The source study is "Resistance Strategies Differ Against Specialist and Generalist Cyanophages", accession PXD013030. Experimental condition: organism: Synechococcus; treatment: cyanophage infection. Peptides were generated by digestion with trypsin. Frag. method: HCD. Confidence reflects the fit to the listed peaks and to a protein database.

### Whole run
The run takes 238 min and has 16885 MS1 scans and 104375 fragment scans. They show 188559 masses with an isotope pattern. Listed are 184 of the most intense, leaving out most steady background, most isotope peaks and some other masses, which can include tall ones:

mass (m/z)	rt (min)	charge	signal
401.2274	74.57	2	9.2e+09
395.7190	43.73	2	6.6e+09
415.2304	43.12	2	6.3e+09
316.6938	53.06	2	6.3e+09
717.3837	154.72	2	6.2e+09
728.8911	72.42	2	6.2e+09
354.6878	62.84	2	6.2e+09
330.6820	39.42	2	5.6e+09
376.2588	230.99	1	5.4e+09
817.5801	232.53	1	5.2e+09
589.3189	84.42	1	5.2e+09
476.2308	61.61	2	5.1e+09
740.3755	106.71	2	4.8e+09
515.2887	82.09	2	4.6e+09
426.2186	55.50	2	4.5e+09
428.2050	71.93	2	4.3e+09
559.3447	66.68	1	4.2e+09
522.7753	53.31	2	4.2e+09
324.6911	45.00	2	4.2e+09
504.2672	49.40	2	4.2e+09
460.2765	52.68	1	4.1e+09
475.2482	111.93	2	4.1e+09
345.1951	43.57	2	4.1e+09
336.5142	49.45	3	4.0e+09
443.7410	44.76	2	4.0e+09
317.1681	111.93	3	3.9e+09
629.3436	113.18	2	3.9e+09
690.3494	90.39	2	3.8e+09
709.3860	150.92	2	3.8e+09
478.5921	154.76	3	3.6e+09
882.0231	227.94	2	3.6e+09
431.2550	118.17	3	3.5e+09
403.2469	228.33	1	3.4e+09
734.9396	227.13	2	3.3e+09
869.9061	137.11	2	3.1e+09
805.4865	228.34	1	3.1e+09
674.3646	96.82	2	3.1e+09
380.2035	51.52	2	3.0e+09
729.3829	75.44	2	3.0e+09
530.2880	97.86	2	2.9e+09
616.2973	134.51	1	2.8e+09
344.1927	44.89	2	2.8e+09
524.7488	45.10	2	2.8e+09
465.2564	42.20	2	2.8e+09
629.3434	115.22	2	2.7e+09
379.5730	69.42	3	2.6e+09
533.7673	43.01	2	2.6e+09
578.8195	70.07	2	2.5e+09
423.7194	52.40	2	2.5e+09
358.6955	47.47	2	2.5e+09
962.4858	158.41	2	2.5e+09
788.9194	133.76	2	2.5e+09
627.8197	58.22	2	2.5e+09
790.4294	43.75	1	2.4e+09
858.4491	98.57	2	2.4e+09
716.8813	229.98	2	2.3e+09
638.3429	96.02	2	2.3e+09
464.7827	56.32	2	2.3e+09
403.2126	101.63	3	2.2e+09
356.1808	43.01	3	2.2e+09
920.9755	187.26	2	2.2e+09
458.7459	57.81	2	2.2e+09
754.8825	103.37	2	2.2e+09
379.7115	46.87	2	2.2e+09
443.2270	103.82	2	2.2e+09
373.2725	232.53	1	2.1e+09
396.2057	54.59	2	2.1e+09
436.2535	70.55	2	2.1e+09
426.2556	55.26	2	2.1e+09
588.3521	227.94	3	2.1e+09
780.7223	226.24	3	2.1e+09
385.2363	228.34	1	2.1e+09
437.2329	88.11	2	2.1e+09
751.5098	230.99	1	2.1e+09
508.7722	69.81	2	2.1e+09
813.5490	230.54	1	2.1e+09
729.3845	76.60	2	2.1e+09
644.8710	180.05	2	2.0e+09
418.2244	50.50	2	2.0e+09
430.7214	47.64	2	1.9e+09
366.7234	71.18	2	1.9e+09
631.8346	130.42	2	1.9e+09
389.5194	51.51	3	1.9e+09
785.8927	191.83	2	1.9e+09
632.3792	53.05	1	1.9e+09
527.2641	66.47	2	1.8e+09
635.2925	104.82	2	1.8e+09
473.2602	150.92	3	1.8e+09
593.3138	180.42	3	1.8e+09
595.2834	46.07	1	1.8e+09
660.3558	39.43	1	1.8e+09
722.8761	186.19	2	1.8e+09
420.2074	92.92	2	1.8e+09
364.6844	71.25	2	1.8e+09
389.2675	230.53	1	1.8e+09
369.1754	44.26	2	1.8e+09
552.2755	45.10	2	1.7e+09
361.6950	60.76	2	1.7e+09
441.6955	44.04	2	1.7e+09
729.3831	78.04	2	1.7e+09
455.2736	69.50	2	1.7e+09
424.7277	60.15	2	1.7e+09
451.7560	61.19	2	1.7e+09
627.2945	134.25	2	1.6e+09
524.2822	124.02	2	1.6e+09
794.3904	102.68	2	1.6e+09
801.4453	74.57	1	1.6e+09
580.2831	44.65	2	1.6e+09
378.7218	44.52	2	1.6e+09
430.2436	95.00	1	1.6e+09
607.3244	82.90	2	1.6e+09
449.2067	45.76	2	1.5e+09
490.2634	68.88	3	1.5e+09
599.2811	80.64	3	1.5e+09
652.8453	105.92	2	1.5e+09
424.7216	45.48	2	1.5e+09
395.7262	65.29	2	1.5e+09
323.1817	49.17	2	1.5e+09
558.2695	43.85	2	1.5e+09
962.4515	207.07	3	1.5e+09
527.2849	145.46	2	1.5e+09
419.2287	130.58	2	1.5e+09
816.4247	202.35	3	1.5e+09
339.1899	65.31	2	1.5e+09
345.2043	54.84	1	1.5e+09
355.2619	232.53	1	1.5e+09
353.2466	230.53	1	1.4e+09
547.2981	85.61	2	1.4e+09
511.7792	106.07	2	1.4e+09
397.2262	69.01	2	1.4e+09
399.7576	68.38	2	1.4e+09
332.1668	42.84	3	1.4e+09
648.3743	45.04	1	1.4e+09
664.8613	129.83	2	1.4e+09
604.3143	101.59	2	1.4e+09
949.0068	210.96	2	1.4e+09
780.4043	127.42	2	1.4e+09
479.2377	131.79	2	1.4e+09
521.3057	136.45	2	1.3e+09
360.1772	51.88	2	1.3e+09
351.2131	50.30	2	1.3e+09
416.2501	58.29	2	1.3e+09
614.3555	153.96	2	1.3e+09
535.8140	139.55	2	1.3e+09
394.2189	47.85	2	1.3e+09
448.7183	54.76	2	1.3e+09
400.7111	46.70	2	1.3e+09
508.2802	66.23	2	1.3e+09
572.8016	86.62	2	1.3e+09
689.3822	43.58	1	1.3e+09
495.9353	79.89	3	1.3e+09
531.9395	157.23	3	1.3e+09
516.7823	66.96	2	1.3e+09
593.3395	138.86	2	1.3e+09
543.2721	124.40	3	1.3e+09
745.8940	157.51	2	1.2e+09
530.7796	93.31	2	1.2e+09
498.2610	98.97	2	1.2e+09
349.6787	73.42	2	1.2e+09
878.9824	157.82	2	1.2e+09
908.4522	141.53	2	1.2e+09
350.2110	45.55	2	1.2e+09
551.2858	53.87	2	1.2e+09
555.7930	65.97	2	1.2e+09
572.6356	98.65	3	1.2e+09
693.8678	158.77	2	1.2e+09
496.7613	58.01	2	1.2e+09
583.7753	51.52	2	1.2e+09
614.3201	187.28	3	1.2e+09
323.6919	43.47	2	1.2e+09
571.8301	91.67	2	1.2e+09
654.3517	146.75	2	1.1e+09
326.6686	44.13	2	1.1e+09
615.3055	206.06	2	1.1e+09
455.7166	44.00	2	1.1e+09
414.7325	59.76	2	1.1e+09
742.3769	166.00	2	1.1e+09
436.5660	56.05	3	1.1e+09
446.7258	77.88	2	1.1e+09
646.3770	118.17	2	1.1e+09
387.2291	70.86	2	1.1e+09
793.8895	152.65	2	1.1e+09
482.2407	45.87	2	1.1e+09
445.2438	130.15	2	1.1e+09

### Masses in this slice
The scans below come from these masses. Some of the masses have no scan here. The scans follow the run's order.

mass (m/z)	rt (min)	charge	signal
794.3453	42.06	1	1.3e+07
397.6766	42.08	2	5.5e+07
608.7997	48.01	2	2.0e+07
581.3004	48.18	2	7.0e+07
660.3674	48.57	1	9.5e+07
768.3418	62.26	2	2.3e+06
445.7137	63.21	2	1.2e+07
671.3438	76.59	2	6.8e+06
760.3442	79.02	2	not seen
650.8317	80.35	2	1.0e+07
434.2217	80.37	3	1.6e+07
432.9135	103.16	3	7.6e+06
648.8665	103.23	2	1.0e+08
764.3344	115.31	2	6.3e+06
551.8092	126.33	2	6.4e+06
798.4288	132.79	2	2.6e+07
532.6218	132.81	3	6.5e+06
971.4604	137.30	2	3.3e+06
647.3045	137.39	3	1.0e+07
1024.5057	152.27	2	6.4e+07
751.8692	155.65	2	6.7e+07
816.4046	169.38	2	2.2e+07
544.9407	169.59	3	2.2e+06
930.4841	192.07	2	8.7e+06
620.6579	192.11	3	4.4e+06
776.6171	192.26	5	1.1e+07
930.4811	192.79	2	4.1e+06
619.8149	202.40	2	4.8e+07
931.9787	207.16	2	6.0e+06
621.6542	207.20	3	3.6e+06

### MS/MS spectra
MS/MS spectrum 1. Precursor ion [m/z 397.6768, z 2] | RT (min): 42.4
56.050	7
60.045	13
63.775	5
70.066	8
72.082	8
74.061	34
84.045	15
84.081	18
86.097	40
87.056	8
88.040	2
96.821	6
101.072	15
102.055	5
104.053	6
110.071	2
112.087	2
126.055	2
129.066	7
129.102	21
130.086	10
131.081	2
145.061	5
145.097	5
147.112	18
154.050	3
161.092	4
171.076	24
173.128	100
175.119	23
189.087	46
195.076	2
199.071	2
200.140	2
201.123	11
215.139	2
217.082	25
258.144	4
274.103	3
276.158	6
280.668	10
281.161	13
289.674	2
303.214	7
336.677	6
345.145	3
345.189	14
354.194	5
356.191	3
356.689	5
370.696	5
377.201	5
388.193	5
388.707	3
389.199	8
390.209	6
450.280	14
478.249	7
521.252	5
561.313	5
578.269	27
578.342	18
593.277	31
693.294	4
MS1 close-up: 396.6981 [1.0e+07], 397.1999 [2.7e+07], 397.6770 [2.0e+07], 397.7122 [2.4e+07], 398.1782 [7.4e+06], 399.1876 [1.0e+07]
Leading candidate: TDGMNTR
Match confidence: 99%
Marked peaks: a2 (189.087) | a1 (74.061) | y5 (578.269) | b2 (217.082) | y1 (175.119) | N immonium (87.056) | y3 (390.209) | M immonium (104.053) | y4 (521.252) | y6 (693.294) | b3 (274.103) | b2-18 (199.071) | R-17 immonium (112.087) | D immonium (88.040)

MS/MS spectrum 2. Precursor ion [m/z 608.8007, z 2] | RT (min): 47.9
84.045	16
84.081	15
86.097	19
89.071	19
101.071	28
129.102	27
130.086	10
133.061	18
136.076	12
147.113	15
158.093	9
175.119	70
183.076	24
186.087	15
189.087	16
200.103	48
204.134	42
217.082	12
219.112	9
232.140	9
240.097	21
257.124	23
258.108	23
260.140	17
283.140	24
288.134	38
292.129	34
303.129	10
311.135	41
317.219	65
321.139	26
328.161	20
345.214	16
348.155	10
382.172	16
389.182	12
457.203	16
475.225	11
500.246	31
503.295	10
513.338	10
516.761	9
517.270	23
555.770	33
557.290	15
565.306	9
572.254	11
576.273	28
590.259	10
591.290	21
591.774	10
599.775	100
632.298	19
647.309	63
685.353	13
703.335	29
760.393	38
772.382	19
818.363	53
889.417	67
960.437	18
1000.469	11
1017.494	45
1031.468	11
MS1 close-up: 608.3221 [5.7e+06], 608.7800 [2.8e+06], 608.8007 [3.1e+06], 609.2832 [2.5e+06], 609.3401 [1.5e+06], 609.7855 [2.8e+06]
Leading candidate: AQQEIATNEGR
Match confidence: 99%
Marked peaks: y1 (175.119) | y6 (647.309) | b2 (200.103) | y9 (1017.494) | b3-17 (311.135) | y7 (760.393) | y9-18^2+ (500.246) | y5 (576.273) | Q immonium (101.071) | b2-17 (183.076) | b3 (328.161) | L/I immonium (86.097) | b4 (457.203) | E-18 immonium (84.045) | y9-17 (1000.469) | y4 (475.225) | y2 (232.140) | y1-17 (158.093)
Likely interfering peptide: QGAAADADAEAAR (2+), giving b2 (186.087) | b3 (257.124) | y5 (517.270) | y6 (632.298) | y7 (703.335) | y8 (818.363) | y10 (960.437) | y11 (1031.468)

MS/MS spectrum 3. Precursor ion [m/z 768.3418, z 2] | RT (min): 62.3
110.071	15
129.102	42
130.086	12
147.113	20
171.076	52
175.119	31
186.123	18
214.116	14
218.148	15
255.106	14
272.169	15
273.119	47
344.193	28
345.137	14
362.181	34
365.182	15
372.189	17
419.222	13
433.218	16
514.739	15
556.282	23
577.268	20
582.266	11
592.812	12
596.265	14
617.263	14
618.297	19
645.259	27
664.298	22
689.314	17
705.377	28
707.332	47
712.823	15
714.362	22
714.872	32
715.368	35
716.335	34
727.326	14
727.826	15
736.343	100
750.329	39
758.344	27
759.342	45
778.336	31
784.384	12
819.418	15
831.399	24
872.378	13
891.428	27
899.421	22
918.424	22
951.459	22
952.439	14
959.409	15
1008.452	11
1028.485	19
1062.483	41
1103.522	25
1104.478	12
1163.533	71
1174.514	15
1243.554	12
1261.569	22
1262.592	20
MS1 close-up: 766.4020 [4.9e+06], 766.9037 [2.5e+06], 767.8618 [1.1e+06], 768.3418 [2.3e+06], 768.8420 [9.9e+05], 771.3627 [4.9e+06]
Leading candidate: TGGEYHLNSPDM(+15.99)AK
Match confidence: 99%
Marked peaks: parent-64^2+ (736.343) | parent-18^2+ (759.342) | y1-18 (129.102) | y7 (778.336) | b7 (758.344) | y8 (891.428) | b6 (645.259) | y6 (664.298) | y1 (147.113) | y5 (577.268) | y9 (1028.485) | y12^2+ (689.314) | y2 (218.148) | y9^2+ (514.739) | b9 (959.409) | y3 (365.182) | y10-17 (1174.514) | H immonium (110.071) | a6 (617.263) | y10^2+ (596.265) | b4 (345.137) | b8 (872.378) | y1-17 (130.086)

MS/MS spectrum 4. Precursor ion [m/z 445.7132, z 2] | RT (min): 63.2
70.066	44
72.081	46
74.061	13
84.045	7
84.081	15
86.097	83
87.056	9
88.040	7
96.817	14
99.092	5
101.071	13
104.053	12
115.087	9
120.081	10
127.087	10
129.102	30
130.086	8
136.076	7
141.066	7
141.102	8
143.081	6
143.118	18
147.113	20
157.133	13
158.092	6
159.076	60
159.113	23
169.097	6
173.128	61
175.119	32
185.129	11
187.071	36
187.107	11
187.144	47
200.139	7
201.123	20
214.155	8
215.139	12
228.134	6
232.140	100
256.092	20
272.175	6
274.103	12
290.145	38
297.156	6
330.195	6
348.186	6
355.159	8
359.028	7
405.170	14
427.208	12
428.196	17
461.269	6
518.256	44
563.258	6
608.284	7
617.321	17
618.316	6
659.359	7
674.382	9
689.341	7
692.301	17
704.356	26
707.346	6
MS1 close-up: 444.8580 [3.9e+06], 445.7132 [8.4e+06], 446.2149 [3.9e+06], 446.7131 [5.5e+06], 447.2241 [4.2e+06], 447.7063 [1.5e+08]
Leading candidate: DASVLDDR
Match confidence: 99%
Marked peaks: L/I immonium (86.097) | a2 (159.076) | V immonium (72.081) | y4 (518.256) | y2 (290.145) | b2 (187.071) | y1 (175.119) | y6 (704.356) | b3-18 (256.092) | y5 (617.321) | y3 (405.170) | b3 (274.103) | b4-18 (355.159) | a1 (88.040) | y1-17 (158.092)

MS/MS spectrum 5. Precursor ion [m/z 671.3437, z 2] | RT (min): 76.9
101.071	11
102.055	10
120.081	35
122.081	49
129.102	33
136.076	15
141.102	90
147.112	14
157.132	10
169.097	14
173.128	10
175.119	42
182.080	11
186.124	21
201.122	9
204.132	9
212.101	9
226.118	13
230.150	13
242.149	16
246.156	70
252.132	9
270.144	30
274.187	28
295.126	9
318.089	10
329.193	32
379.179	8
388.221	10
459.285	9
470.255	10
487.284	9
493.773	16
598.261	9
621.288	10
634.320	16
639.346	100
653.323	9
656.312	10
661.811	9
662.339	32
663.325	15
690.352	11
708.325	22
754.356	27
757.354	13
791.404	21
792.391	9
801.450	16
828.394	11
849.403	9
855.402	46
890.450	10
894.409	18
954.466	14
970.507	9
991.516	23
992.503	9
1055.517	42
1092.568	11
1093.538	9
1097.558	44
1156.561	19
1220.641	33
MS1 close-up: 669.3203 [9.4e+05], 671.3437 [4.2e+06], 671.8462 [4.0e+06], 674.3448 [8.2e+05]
Leading candidate: (+57.02)-KTTVTGVEM(+15.99)FR
Match confidence: 60%
Other possibilities: K(+57.02)TTVTGVEM(+15.99)FR 30%
Marked peaks (best match): parent-64^2+ (639.346) | y7 (855.402) | y9 (1055.517) | y1 (175.119) | F immonium (120.081) | parent-18^2+ (662.339) | b2-17 (270.144) | y6 (754.356) | y9-64 (991.516) | y7-64 (791.404) | b1 (186.124) | y10 (1156.561) | y8 (954.466) | y10-64 (1092.568) | y6-64 (690.352) | b3 (388.221) | b4-17 (470.255) | E immonium (102.055) | y4 (598.261) | b4 (487.284)

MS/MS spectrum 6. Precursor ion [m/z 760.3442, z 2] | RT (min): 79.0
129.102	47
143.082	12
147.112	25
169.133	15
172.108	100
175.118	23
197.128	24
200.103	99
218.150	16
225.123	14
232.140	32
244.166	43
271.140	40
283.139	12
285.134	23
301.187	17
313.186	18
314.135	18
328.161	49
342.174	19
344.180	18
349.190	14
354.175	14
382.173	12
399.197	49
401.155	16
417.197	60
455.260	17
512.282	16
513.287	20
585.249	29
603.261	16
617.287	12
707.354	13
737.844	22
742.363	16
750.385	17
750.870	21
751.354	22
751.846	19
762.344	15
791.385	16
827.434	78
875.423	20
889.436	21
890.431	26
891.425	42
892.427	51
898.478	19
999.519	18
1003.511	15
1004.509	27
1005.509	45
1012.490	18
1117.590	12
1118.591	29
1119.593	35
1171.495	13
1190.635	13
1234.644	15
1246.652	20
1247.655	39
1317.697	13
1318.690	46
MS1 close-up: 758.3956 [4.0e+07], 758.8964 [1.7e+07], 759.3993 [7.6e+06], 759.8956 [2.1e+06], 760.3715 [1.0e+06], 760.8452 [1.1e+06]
Compared with scan 3, this peptide measures about 16.00 Da lighter. Shared peaks include that scan's y1 and y2. Moved by the same mass: that scan's y3 to 349.190, y7 to 762.344, y8 to 875.423, y9 to 1012.490.
Leading candidate: TGGEYHLNSPDMAK
Match confidence: 90%
Marked peaks: y1-18 (129.102) | y1 (147.112) | y8 (875.423) | y9 (1012.490) | y2 (218.150) | y7 (762.344) | y3 (349.190) | b11 (1171.495)

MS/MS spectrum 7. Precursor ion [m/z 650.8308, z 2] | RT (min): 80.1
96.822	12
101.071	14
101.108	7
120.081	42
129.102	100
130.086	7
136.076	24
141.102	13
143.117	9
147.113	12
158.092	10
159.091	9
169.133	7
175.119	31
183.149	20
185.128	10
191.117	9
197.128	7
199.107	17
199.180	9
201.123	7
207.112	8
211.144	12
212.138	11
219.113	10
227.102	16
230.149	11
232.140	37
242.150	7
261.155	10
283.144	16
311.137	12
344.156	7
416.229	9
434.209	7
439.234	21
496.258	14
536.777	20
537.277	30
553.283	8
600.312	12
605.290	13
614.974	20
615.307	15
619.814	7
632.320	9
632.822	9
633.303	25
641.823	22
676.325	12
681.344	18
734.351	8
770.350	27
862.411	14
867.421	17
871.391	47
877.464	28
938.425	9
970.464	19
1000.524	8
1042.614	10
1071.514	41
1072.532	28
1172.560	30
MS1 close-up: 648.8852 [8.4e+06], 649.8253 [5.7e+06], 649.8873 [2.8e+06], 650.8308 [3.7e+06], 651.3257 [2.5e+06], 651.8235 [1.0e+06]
Leading candidate: KTTVTGVEM(+31.99)FR
Match confidence: 85%
Marked peaks: y7 (871.391) | F immonium (120.081) | y9 (1071.514) | y1 (175.119) | y10 (1172.560) | y6 (770.350) | parent-18^2+ (641.823) | y8 (970.464) | b2 (230.149) | b2-18 (212.138) | y1-17 (158.092) | a1 (101.108)

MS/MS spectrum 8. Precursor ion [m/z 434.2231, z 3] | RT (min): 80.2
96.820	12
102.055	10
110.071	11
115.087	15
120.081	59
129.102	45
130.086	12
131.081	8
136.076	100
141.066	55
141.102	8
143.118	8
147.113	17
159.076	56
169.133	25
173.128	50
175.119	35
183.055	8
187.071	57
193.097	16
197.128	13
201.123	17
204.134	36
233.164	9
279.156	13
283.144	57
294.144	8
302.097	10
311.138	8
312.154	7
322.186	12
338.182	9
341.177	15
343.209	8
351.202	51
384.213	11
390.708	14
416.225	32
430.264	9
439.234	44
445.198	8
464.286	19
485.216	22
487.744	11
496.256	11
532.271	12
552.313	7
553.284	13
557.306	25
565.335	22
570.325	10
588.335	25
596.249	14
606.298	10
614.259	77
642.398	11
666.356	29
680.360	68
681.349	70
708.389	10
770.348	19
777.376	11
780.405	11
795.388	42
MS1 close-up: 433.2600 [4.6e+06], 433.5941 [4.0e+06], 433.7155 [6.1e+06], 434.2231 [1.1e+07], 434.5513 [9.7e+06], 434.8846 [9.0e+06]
Leading candidate: KTTVTGVEM(+31.99)FR
Match confidence: 90%
Marked peaks: y4 (614.259) | F immonium (120.081) | y1 (175.119) | b6 (588.335) | y3 (485.216) | y6 (770.348) | y4-18 (596.249) | y2 (322.186) | E immonium (102.055) | b6-18 (570.325) | b4 (430.264)

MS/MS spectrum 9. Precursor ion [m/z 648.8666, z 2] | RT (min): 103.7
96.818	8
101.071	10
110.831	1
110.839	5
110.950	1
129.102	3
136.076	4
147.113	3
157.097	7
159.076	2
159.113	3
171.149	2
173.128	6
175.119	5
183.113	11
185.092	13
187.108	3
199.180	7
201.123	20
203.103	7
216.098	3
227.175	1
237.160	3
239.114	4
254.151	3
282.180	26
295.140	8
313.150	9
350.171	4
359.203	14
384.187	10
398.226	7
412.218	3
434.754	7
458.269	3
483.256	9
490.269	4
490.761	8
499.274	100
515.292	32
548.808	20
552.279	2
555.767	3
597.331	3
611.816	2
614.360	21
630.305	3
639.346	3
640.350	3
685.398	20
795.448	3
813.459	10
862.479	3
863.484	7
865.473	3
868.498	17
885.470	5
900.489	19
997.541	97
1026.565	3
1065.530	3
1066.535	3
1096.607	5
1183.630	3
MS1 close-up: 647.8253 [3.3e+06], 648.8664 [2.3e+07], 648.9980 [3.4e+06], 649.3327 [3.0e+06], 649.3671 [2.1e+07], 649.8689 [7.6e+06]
Leading candidate: ISVPSQAVGVRPS
Match confidence: 99%
Marked peaks: y10^2+ (499.274) | y10 (997.541) | y5 (515.292) | b3-18 (282.180) | y6 (614.360) | y7 (685.398) | b2 (201.123) | y11^2+ (548.808) | y9 (900.489) | y3 (359.203) | y2-18 (185.092) | b2-18 (183.113) | Q immonium (101.071) | internal PSQA (384.187) | y8 (813.459) | internal PSQ (313.150) | internal PSQAV (483.256) | y10-17^2+ (490.761) | internal PSQ-18 (295.140) | y8-18^2+ (398.226) | y2 (203.103) | internal VG (157.097) | a2 (173.128) | y11 (1096.607) | y10-18^2+ (490.269) | internal VPSQ (412.218) | parent-17^2+ (640.350) | internal SQ (216.098) | y12 (1183.630) | y8-18 (795.448) | y4 (458.269) | internal VG-28 (129.102) | y6-17 (597.331) | internal SV (187.108) | internal SV-28 (159.113)

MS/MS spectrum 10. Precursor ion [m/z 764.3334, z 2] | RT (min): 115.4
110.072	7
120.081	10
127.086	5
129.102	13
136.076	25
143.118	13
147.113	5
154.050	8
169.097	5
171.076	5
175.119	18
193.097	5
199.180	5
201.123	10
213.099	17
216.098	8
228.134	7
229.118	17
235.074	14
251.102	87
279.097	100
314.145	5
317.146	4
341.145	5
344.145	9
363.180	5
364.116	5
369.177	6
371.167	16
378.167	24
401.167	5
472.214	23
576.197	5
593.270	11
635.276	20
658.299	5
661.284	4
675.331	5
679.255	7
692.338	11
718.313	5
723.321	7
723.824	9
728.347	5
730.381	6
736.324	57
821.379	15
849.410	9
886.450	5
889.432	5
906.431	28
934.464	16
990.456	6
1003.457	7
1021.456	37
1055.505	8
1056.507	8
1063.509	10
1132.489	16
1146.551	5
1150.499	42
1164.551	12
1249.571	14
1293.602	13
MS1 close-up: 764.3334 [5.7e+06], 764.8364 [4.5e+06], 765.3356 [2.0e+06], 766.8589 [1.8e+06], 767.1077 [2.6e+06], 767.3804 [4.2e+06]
Leading candidate: DYVEDGITYTGTHG
Match confidence: 99%
Marked peaks: b2 (279.097) | a2 (251.102) | y7 (736.324) | y11 (1150.499) | y10 (1021.456) | y9 (906.431) | Y immonium (136.076) | b3 (378.167) | y5 (472.214) | y6 (635.276) | internal VE (229.118) | y2 (213.099) | y4 (371.167) | y11-18 (1132.489) | y12 (1249.571) | internal VE-28 (201.123) | internal VED (344.145) | y8 (849.410) | H immonium (110.072) | b6 (679.255) | y7-18 (718.313) | y3 (314.145) | internal VEDG (401.167)

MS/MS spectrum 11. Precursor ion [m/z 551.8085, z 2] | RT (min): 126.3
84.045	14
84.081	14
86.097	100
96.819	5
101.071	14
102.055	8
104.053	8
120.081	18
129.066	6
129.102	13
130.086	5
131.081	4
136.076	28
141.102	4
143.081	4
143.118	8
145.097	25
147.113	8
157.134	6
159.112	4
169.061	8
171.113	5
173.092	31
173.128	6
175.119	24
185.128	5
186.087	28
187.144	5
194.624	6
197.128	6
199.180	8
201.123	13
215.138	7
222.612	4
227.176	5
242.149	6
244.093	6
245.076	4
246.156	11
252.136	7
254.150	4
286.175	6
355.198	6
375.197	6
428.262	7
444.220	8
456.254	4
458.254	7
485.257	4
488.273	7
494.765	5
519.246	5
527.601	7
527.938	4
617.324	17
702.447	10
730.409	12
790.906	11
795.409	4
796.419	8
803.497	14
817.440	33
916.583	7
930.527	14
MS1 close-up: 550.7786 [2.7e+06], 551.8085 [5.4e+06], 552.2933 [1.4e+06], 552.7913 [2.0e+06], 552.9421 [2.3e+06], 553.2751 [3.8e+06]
Leading candidate: TALSLEIAER
Match confidence: 99%
Marked peaks: L/I immonium (86.097) | y7 (817.440) | b2 (173.092) | a2 (145.097) | y1 (175.119) | y5 (617.324) | E-18 immonium (84.045) | y8 (930.527) | internal LS (201.123) | y6 (730.409) | E immonium (102.055) | internal LS-28 (173.128) | internal AL-28 (157.134) | y3 (375.197) | b3 (286.175) | b4-18 (355.198) | internal AL (185.128)

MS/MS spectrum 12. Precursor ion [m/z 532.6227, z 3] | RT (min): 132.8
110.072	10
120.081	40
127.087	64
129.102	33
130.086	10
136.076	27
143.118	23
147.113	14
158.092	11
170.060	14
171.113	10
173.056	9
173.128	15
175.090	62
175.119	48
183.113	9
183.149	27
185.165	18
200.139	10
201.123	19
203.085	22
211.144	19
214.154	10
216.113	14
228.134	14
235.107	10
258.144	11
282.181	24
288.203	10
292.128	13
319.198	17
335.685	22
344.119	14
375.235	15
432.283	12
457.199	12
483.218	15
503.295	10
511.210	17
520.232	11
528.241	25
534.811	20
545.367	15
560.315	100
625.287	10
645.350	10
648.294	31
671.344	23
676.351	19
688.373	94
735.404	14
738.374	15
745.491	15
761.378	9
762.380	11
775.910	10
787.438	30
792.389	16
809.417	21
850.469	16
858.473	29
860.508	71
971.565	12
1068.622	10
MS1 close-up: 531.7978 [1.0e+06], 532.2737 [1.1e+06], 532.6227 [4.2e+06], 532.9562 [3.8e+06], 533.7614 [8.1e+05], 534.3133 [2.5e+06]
Leading candidate: DGGNLAPLAVQGQSLR
Match confidence: 99%
Marked peaks: y5 (560.315) | y6 (688.373) | y1 (175.119) | y7 (787.438) | y8 (858.473) | internal PL-28 (183.149) | b6 (528.241) | internal LAP (282.181) | y6-17 (671.344) | internal AV-28 (143.118) | y6-18^2+ (335.685) | b9 (809.417) | y10^2+ (534.811) | internal PL (211.144) | internal SL (201.123) | b6-17 (511.210) | b9-17 (792.389) | internal SL-28 (173.128) | b8 (738.374) | y3 (375.235) | b4 (344.119) | internal NL (228.134) | b5 (457.199) | y9 (971.565) | y1-17 (158.092) | internal AV (171.113) | b7 (625.287) | internal NL-28 (200.139) | y4 (503.295) | y10 (1068.622) | y2 (288.203) | b2 (173.056) | internal SL-18 (183.113)

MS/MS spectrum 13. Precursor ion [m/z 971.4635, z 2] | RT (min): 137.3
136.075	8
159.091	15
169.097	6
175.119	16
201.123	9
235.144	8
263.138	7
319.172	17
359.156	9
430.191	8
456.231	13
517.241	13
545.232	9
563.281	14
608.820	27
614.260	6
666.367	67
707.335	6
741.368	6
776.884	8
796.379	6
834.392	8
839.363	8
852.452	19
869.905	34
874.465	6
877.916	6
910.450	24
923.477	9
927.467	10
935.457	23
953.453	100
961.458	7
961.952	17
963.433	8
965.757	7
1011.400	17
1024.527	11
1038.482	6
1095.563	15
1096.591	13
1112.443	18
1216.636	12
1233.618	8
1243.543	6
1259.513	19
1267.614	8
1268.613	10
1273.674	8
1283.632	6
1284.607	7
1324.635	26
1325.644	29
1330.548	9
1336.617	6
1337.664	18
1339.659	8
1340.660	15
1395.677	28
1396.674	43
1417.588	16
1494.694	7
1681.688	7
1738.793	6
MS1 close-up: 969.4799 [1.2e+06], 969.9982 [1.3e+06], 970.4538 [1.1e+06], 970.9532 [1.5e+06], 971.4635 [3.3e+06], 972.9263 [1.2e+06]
Leading candidate: WSDGVAGGDATAWPLHGSR with an M+2 precursor
Match confidence: 99%
Marked peaks: y6 (666.367) | y14 13C (1396.674) | y13 13C (1325.644) | y14 (1395.677) | y13 (1324.635) | y7 (852.452) | parent-17^2+ (961.952) | y3 (319.172) | y1 (175.119) | W immonium (159.091) | y10 (1095.563) | a5 (517.241) | y4 (456.231) | y9 (1024.527) | y12 13C (1268.613) | y8 (923.477) | b5 (545.232) | internal SDGV (359.156) | y12 (1267.614) | parent-18^2+ (961.458)

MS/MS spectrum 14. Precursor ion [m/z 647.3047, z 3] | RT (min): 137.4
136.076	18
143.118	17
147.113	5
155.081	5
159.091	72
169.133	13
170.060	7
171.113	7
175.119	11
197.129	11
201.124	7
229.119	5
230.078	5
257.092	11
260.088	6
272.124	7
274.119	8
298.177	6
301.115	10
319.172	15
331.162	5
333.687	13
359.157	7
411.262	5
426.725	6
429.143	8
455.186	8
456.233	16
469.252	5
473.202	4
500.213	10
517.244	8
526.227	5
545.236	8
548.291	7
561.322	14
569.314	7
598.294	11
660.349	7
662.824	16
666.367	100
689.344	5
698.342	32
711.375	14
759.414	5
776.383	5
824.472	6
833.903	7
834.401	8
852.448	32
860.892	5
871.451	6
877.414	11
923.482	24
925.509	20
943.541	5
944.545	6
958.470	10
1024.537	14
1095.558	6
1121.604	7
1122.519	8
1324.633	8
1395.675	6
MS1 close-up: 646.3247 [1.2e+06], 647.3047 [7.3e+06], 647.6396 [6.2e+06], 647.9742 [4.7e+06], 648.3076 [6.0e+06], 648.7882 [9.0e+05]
Leading candidate: WSDGVAGGDATAWPLHGSR
Match confidence: 99%
Marked peaks: y6 (666.367) | W immonium (159.091) | y7 (852.448) | y14^2+ (698.342) | y8 (923.482) | internal VA-28 (143.118) | y4 (456.233) | y13^2+ (662.824) | y3 (319.172) | y9 (1024.537) | y6^2+ (333.687) | y1 (175.119) | y18^2+ (877.414) | internal AGGD (301.115) | b2 (274.119) | y17^2+ 13C (834.401) | y13 (1324.633) | a5 (517.244) | b5 (545.236) | y10^2+ (548.291) | y5 (569.314) | y17^2+ (833.903) | internal SDGV (359.157) | internal DGV (272.124) | internal VA (171.113) | y7^2+ (426.725) | y10 (1095.558) | y14 (1395.675) | internal SDG (260.088) | y16^2+ (776.383) | y14-18^2+ (689.344) | internal GGD (230.078)

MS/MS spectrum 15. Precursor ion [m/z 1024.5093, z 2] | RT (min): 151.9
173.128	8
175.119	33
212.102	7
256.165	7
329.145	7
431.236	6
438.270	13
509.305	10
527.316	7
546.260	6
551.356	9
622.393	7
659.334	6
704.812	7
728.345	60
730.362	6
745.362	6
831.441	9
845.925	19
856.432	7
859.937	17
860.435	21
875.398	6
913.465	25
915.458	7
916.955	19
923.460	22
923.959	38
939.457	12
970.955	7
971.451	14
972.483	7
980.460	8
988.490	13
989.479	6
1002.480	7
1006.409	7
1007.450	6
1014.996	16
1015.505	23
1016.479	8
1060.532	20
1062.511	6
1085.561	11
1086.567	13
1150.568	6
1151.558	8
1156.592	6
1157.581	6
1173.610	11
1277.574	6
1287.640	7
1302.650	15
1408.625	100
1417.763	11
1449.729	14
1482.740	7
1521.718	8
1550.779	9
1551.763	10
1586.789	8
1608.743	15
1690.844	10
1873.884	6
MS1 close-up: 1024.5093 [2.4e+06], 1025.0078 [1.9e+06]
Leading candidate: VGVIASLPC(+57.02)YSAANVDQQR
Match confidence: 90%
Marked peaks: y12 (1408.625) | y1 (175.119) | parent-18^2+ (1015.505) | b10 (1060.532) | y14 (1608.743) | y9-17 (971.451) | y9 (988.490) | b6-18 (509.305) | y13 (1521.718) | y10 (1151.558) | b7-18 (622.393) | b6 (527.316) | b3 (256.165) | y12^2+ (704.812) | y4 (546.260) | y3 (431.236) | b18 (1873.884)
Likely interfering peptide: VDNPATFELFGKPGHFDR (2+), giving b3 (329.145) | y6 (728.345) | y8 (913.465) | y10 (1173.610) | y11 (1302.650) | y12 (1449.729) | y13 (1550.779)

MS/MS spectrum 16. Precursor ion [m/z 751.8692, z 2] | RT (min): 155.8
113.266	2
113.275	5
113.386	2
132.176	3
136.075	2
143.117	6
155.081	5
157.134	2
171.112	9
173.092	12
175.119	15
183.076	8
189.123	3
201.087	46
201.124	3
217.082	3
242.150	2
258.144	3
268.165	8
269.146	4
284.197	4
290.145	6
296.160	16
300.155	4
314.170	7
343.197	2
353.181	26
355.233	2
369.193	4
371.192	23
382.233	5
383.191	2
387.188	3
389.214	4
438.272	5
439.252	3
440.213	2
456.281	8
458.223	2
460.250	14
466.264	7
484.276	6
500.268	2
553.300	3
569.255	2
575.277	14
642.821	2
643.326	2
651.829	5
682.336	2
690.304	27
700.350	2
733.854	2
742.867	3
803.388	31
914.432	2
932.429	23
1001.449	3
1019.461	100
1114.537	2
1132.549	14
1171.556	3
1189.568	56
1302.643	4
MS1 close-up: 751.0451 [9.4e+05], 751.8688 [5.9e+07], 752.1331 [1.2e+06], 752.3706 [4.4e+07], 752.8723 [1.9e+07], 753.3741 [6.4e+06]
Leading candidate: EAIGLSEIDDAVDR
Match confidence: 99%
Marked peaks: y9 (1019.461) | y11 (1189.568) | b2 (201.087) | y7 (803.388) | y6 (690.304) | b4-18 (353.181) | y8 (932.429) | b4 (371.192) | b3-18 (296.160) | y1 (175.119) | y5 (575.277) | y10 (1132.549) | y4 (460.250) | a2 (173.092) | internal IG (171.112) | a5 (456.281) | b2-18 (183.076) | b3 (314.170) | b5-18 (466.264) | y2 (290.145) | internal IG-28 (143.117) | b5 (484.276) | y12^2+ (651.829) | y12 (1302.643) | internal IGL (284.197) | y3 (389.214) | b6-18 (553.300) | y9-18 (1001.449) | internal GLS (258.144) | internal GLSE (387.188) | internal SE (217.082) | internal LS (201.124) | y11-18 (1171.556) | parent-18^2+ (742.867) | internal AIG (242.150) | y12-18^2+ 13C (643.326) | b7-18 (682.336) | b7 (700.350) | a4 (343.197) | internal AIGL (355.233) | y12-18^2+ (642.821)

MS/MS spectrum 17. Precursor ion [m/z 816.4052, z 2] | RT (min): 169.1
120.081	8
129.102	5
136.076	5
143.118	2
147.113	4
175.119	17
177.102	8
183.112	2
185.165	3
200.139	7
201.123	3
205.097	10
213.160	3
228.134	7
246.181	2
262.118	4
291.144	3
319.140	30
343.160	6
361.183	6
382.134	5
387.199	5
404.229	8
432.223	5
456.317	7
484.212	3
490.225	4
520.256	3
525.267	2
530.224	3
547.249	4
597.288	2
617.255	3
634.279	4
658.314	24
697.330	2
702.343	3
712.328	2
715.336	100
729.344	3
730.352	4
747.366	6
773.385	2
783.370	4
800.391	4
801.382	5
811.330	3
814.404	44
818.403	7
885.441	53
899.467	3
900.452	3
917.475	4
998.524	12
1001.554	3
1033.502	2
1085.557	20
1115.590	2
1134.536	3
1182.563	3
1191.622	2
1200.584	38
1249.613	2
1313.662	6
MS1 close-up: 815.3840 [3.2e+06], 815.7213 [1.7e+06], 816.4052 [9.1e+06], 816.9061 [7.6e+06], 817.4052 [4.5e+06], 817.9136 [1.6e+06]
Leading candidate: GFNIDSLAVGPAEADR
Match confidence: 99%
Marked peaks: y7 (715.336) | y9 (885.441) | y8 (814.404) | y12 (1200.584) | b3 (319.140) | y6 (658.314) | y11 (1085.557) | y1 (175.119) | y10 (998.524) | b2 (205.097) | F immonium (120.081) | a2 (177.102) | a4 (404.229) | internal NI-28 (200.139) | internal NI (228.134) | b8 (818.403) | y3 (361.183) | internal NID (343.160) | b7 (747.366) | y13 (1313.662) | b4 (432.223) | b8-17 (801.382) | b6 (634.279) | b9 (917.475) | b8-18 (800.391) | b5 (547.249) | y4 (490.225) | internal FN (262.118) | b5-17 (530.224) | internal SL (201.123) | b9-18 (899.467) | b6-17 (617.255) | b9-17 (900.452) | y12-18 (1182.563) | a3 (291.144) | y7-18 (697.330) | internal SL-18 (183.112)

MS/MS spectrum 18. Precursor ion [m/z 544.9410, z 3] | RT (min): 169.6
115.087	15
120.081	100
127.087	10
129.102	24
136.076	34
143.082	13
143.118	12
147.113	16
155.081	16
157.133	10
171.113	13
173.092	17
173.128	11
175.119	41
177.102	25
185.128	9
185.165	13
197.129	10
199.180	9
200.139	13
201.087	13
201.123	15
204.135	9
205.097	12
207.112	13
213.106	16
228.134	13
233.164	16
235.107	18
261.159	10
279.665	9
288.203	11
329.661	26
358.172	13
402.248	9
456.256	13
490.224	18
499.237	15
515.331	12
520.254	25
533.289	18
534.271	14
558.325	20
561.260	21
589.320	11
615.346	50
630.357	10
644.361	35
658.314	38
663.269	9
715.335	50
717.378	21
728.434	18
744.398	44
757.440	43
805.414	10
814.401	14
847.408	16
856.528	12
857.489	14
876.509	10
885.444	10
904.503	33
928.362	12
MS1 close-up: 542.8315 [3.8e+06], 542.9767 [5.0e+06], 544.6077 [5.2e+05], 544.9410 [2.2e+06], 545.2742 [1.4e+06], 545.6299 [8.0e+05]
Leading candidate: GFNIDSLAVGPAEADR with an M+1 precursor
Match confidence: 99%
Marked peaks: F immonium (120.081) | y7 (715.335) | y1 (175.119) | y6 (658.314) | y6^2+ (329.661) | a2 (177.102) | y5 (561.260) | y4 (490.224) | y8 (814.401) | y11-18^2+ (534.271) | y7^2+ (358.172) | internal AVG (228.134) | b2 (205.097) | y9 (885.444)

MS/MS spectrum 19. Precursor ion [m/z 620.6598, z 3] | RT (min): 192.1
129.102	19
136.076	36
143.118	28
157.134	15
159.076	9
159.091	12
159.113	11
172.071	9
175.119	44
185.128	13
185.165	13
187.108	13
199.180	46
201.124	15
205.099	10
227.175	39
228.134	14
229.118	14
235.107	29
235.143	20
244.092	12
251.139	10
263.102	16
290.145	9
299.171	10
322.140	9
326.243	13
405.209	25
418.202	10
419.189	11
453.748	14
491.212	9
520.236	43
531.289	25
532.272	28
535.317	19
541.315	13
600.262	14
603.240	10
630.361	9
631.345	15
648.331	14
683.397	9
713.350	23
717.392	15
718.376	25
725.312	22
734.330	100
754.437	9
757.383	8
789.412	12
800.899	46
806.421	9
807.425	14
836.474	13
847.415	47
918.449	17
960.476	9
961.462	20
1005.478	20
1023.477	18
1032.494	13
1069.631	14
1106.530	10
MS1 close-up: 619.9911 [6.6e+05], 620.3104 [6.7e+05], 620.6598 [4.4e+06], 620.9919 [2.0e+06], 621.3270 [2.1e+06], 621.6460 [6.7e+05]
Leading candidate: LLVLDEATSALDVDTER
Match confidence: 99%
Marked peaks: y6 (734.330) | y7 (847.415) | a2 (199.180) | y1 (175.119) | y4 (520.236) | b2 (227.175) | y3 (405.209) | y9 (1005.478) | y8 (918.449) | b3 (326.243) | y10 (1106.530) | b7 (754.437) | b6 (683.397)

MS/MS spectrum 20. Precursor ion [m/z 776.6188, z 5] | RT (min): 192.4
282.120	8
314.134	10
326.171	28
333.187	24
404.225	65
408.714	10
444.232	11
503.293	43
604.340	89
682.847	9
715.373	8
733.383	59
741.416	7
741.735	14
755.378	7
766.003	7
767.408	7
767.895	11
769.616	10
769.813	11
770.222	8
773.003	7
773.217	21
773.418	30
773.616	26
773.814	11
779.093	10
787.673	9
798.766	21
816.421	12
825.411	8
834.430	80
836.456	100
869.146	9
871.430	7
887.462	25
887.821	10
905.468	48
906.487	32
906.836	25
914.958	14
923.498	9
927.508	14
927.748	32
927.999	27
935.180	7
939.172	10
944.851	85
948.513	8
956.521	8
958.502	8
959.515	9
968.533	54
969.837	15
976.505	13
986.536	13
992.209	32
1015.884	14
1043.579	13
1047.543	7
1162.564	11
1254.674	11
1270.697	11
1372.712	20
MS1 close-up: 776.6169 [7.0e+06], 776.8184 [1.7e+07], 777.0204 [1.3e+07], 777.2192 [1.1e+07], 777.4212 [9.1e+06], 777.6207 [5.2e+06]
Leading candidate: ATTSDLHVVETRPLVAPALLHGDLPIDAAATETVASAR
Match confidence: 90%
Marked peaks: b24^3+ (836.456) | y6 (604.340) | b27^3+ (944.851) | y8 (834.430) | y4 (404.225) | y7 (733.383) | b28^3+ (968.533) | y9 (905.468) | y5 (503.293) | b29^3+ (992.209) | parent-17^5+ 13C (773.418) | internal DLP (326.171) | parent-17^5+ 13C2 (773.616) | y9-18 (887.462) | y3 (333.187) | parent-17^5+ (773.217) | b23^3+ (798.766) | y14 (1372.712) | b30^3+ (1015.884) | y10 (976.505) | b19^2+ (986.536) | y8-18 (816.421) | y9-18^2+ (444.232) | parent-17^5+ 13C3 (773.814) | y12 (1162.564) | y8-18^2+ (408.714) | b8 (825.411) | y10-18 (958.502) | y7-18 (715.373) | b21^3+ (741.416) | y11 (1047.543)

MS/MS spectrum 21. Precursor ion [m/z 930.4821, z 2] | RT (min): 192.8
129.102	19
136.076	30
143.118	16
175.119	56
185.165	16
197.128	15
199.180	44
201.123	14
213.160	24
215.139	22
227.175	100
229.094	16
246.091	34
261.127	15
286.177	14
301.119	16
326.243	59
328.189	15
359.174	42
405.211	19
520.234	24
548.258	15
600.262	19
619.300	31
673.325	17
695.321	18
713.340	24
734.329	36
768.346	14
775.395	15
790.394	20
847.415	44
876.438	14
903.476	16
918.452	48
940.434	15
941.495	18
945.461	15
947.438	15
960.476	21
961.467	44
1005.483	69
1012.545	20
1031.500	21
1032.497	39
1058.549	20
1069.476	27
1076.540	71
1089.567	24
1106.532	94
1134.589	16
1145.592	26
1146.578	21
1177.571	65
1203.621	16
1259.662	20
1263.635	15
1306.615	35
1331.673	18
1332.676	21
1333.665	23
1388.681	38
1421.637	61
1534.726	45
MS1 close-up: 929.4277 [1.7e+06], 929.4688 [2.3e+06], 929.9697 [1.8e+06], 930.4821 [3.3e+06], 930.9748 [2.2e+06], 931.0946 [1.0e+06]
Same neutral mass as scan 19, in a different charge state. Shared peaks include scan 19's y1, y3, y4, y6, y7, y8, y9 and y10.
Leading candidate: LLVLDEATSALDVDTER
Match confidence: 99%
Marked peaks: b2 (227.175) | y10 (1106.532) | y9 (1005.483) | y11 (1177.571) | y13 (1421.637) | b3 (326.243) | y1 (175.119) | y8 (918.452) | y14 (1534.726) | y7 (847.415) | a2 (199.180) | y6 (734.329) | y12 (1306.615) | y5 (619.300) | internal LV (213.160) | y4 (520.234) | y3 (405.211) | internal LV-28 (185.165) | internal VLD (328.189)

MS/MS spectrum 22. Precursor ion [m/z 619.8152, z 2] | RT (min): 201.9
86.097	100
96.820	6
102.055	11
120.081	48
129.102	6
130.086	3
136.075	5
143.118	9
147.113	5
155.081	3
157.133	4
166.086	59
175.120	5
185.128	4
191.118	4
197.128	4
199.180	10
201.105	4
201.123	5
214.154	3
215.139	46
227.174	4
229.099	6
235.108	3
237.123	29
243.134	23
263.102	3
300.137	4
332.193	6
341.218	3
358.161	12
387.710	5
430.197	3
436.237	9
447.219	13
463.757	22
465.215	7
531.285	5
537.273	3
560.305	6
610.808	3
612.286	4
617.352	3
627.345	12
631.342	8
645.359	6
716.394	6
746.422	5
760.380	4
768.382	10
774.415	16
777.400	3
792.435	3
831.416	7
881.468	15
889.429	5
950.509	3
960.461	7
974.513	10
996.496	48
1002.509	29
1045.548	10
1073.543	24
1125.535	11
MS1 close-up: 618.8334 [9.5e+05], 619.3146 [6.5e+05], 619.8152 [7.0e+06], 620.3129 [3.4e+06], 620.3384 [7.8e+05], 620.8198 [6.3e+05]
Leading candidate: LEDIRFPMAF
Match confidence: 99%
Marked peaks: L/I immonium (86.097) | y1 (166.086) | y8 (996.496) | F immonium (120.081) | a2 (215.139) | b8 (1002.509) | y2 (237.123) | b9 (1073.543) | b2 (243.134) | b6 (774.415) | y7 (881.468) | b5 (627.345) | b3 (358.161) | E immonium (102.055) | y9 (1125.535) | a9 (1045.548) | a8 (974.513) | y6 (768.382) | b7^2+ (436.237) | y4 (465.215) | internal PM (229.099) | b6^2+ (387.710) | a6 (746.422) | internal PMA (300.137) | y5 (612.286) | internal PM-28 (201.105) | b9^2+ (537.273) | parent-18^2+ (610.808)

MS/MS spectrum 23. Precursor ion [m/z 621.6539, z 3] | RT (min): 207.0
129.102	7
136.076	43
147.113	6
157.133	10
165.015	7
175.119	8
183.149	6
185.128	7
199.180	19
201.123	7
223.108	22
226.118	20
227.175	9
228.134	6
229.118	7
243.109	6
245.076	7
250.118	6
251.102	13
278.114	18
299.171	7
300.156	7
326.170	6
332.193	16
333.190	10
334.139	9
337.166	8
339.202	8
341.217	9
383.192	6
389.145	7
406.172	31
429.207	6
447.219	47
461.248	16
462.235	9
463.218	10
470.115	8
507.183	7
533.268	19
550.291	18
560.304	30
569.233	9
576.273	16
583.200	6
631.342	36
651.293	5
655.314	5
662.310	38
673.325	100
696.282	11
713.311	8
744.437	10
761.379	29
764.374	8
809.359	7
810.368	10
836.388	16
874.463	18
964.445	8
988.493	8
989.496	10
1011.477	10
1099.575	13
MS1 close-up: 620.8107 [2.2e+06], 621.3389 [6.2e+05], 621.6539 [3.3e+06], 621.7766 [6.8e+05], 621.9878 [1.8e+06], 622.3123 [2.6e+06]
Leading candidate: STYIDALPQLVEAETGR
Match confidence: 98%
Marked peaks: b4-18 (447.219) | Y immonium (136.076) | y6 (662.310) | y7 (761.379) | y4-17^2+ (223.108) | y5 (533.268) | y10^2+ (550.291) | y8 (874.463) | y10 (1099.575) | internal YIDA (463.218) | y3 (333.190) | b9 (989.496) | b3-18 (334.139) | y4 (462.235) | internal QLV (341.217) | internal LPQ (339.202) | y1 (175.119) | internal IDA (300.156) | b6 (651.293)

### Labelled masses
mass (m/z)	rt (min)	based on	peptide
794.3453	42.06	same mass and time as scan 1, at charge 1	TDGMNTR
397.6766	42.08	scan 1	TDGMNTR
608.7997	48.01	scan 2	AQQEIATNEGR
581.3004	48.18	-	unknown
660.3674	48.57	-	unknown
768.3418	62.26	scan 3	TGGEYHLNSPDM(+15.99)AK
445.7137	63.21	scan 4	DASVLDDR
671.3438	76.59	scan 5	(+57.02)-KTTVTGVEM(+15.99)FR (site uncertain)
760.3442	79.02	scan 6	TGGEYHLNSPDMAK
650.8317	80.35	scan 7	KTTVTGVEM(+31.99)FR
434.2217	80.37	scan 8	KTTVTGVEM(+31.99)FR
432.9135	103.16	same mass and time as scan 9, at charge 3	ISVPSQAVGVRPS
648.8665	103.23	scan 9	ISVPSQAVGVRPS
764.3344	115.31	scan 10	DYVEDGITYTGTHG
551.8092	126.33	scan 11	TALSLEIAER
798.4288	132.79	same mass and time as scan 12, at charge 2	DGGNLAPLAVQGQSLR
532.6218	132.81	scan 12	DGGNLAPLAVQGQSLR
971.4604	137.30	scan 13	WSDGVAGGDATAWPLHGSR with an M+2 precursor
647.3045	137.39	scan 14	WSDGVAGGDATAWPLHGSR
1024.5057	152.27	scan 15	VGVIASLPC(+57.02)YSAANVDQQR
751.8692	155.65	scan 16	EAIGLSEIDDAVDR
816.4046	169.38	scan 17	GFNIDSLAVGPAEADR
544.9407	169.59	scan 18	GFNIDSLAVGPAEADR with an M+1 precursor
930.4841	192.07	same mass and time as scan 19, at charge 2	LLVLDEATSALDVDTER
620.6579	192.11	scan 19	LLVLDEATSALDVDTER
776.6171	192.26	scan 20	ATTSDLHVVETRPLVAPALLHGDLPIDAAATETVASAR
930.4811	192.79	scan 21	LLVLDEATSALDVDTER
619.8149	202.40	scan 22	LEDIRFPMAF
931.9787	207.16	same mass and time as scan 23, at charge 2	STYIDALPQLVEAETGR
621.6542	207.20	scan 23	STYIDALPQLVEAETGR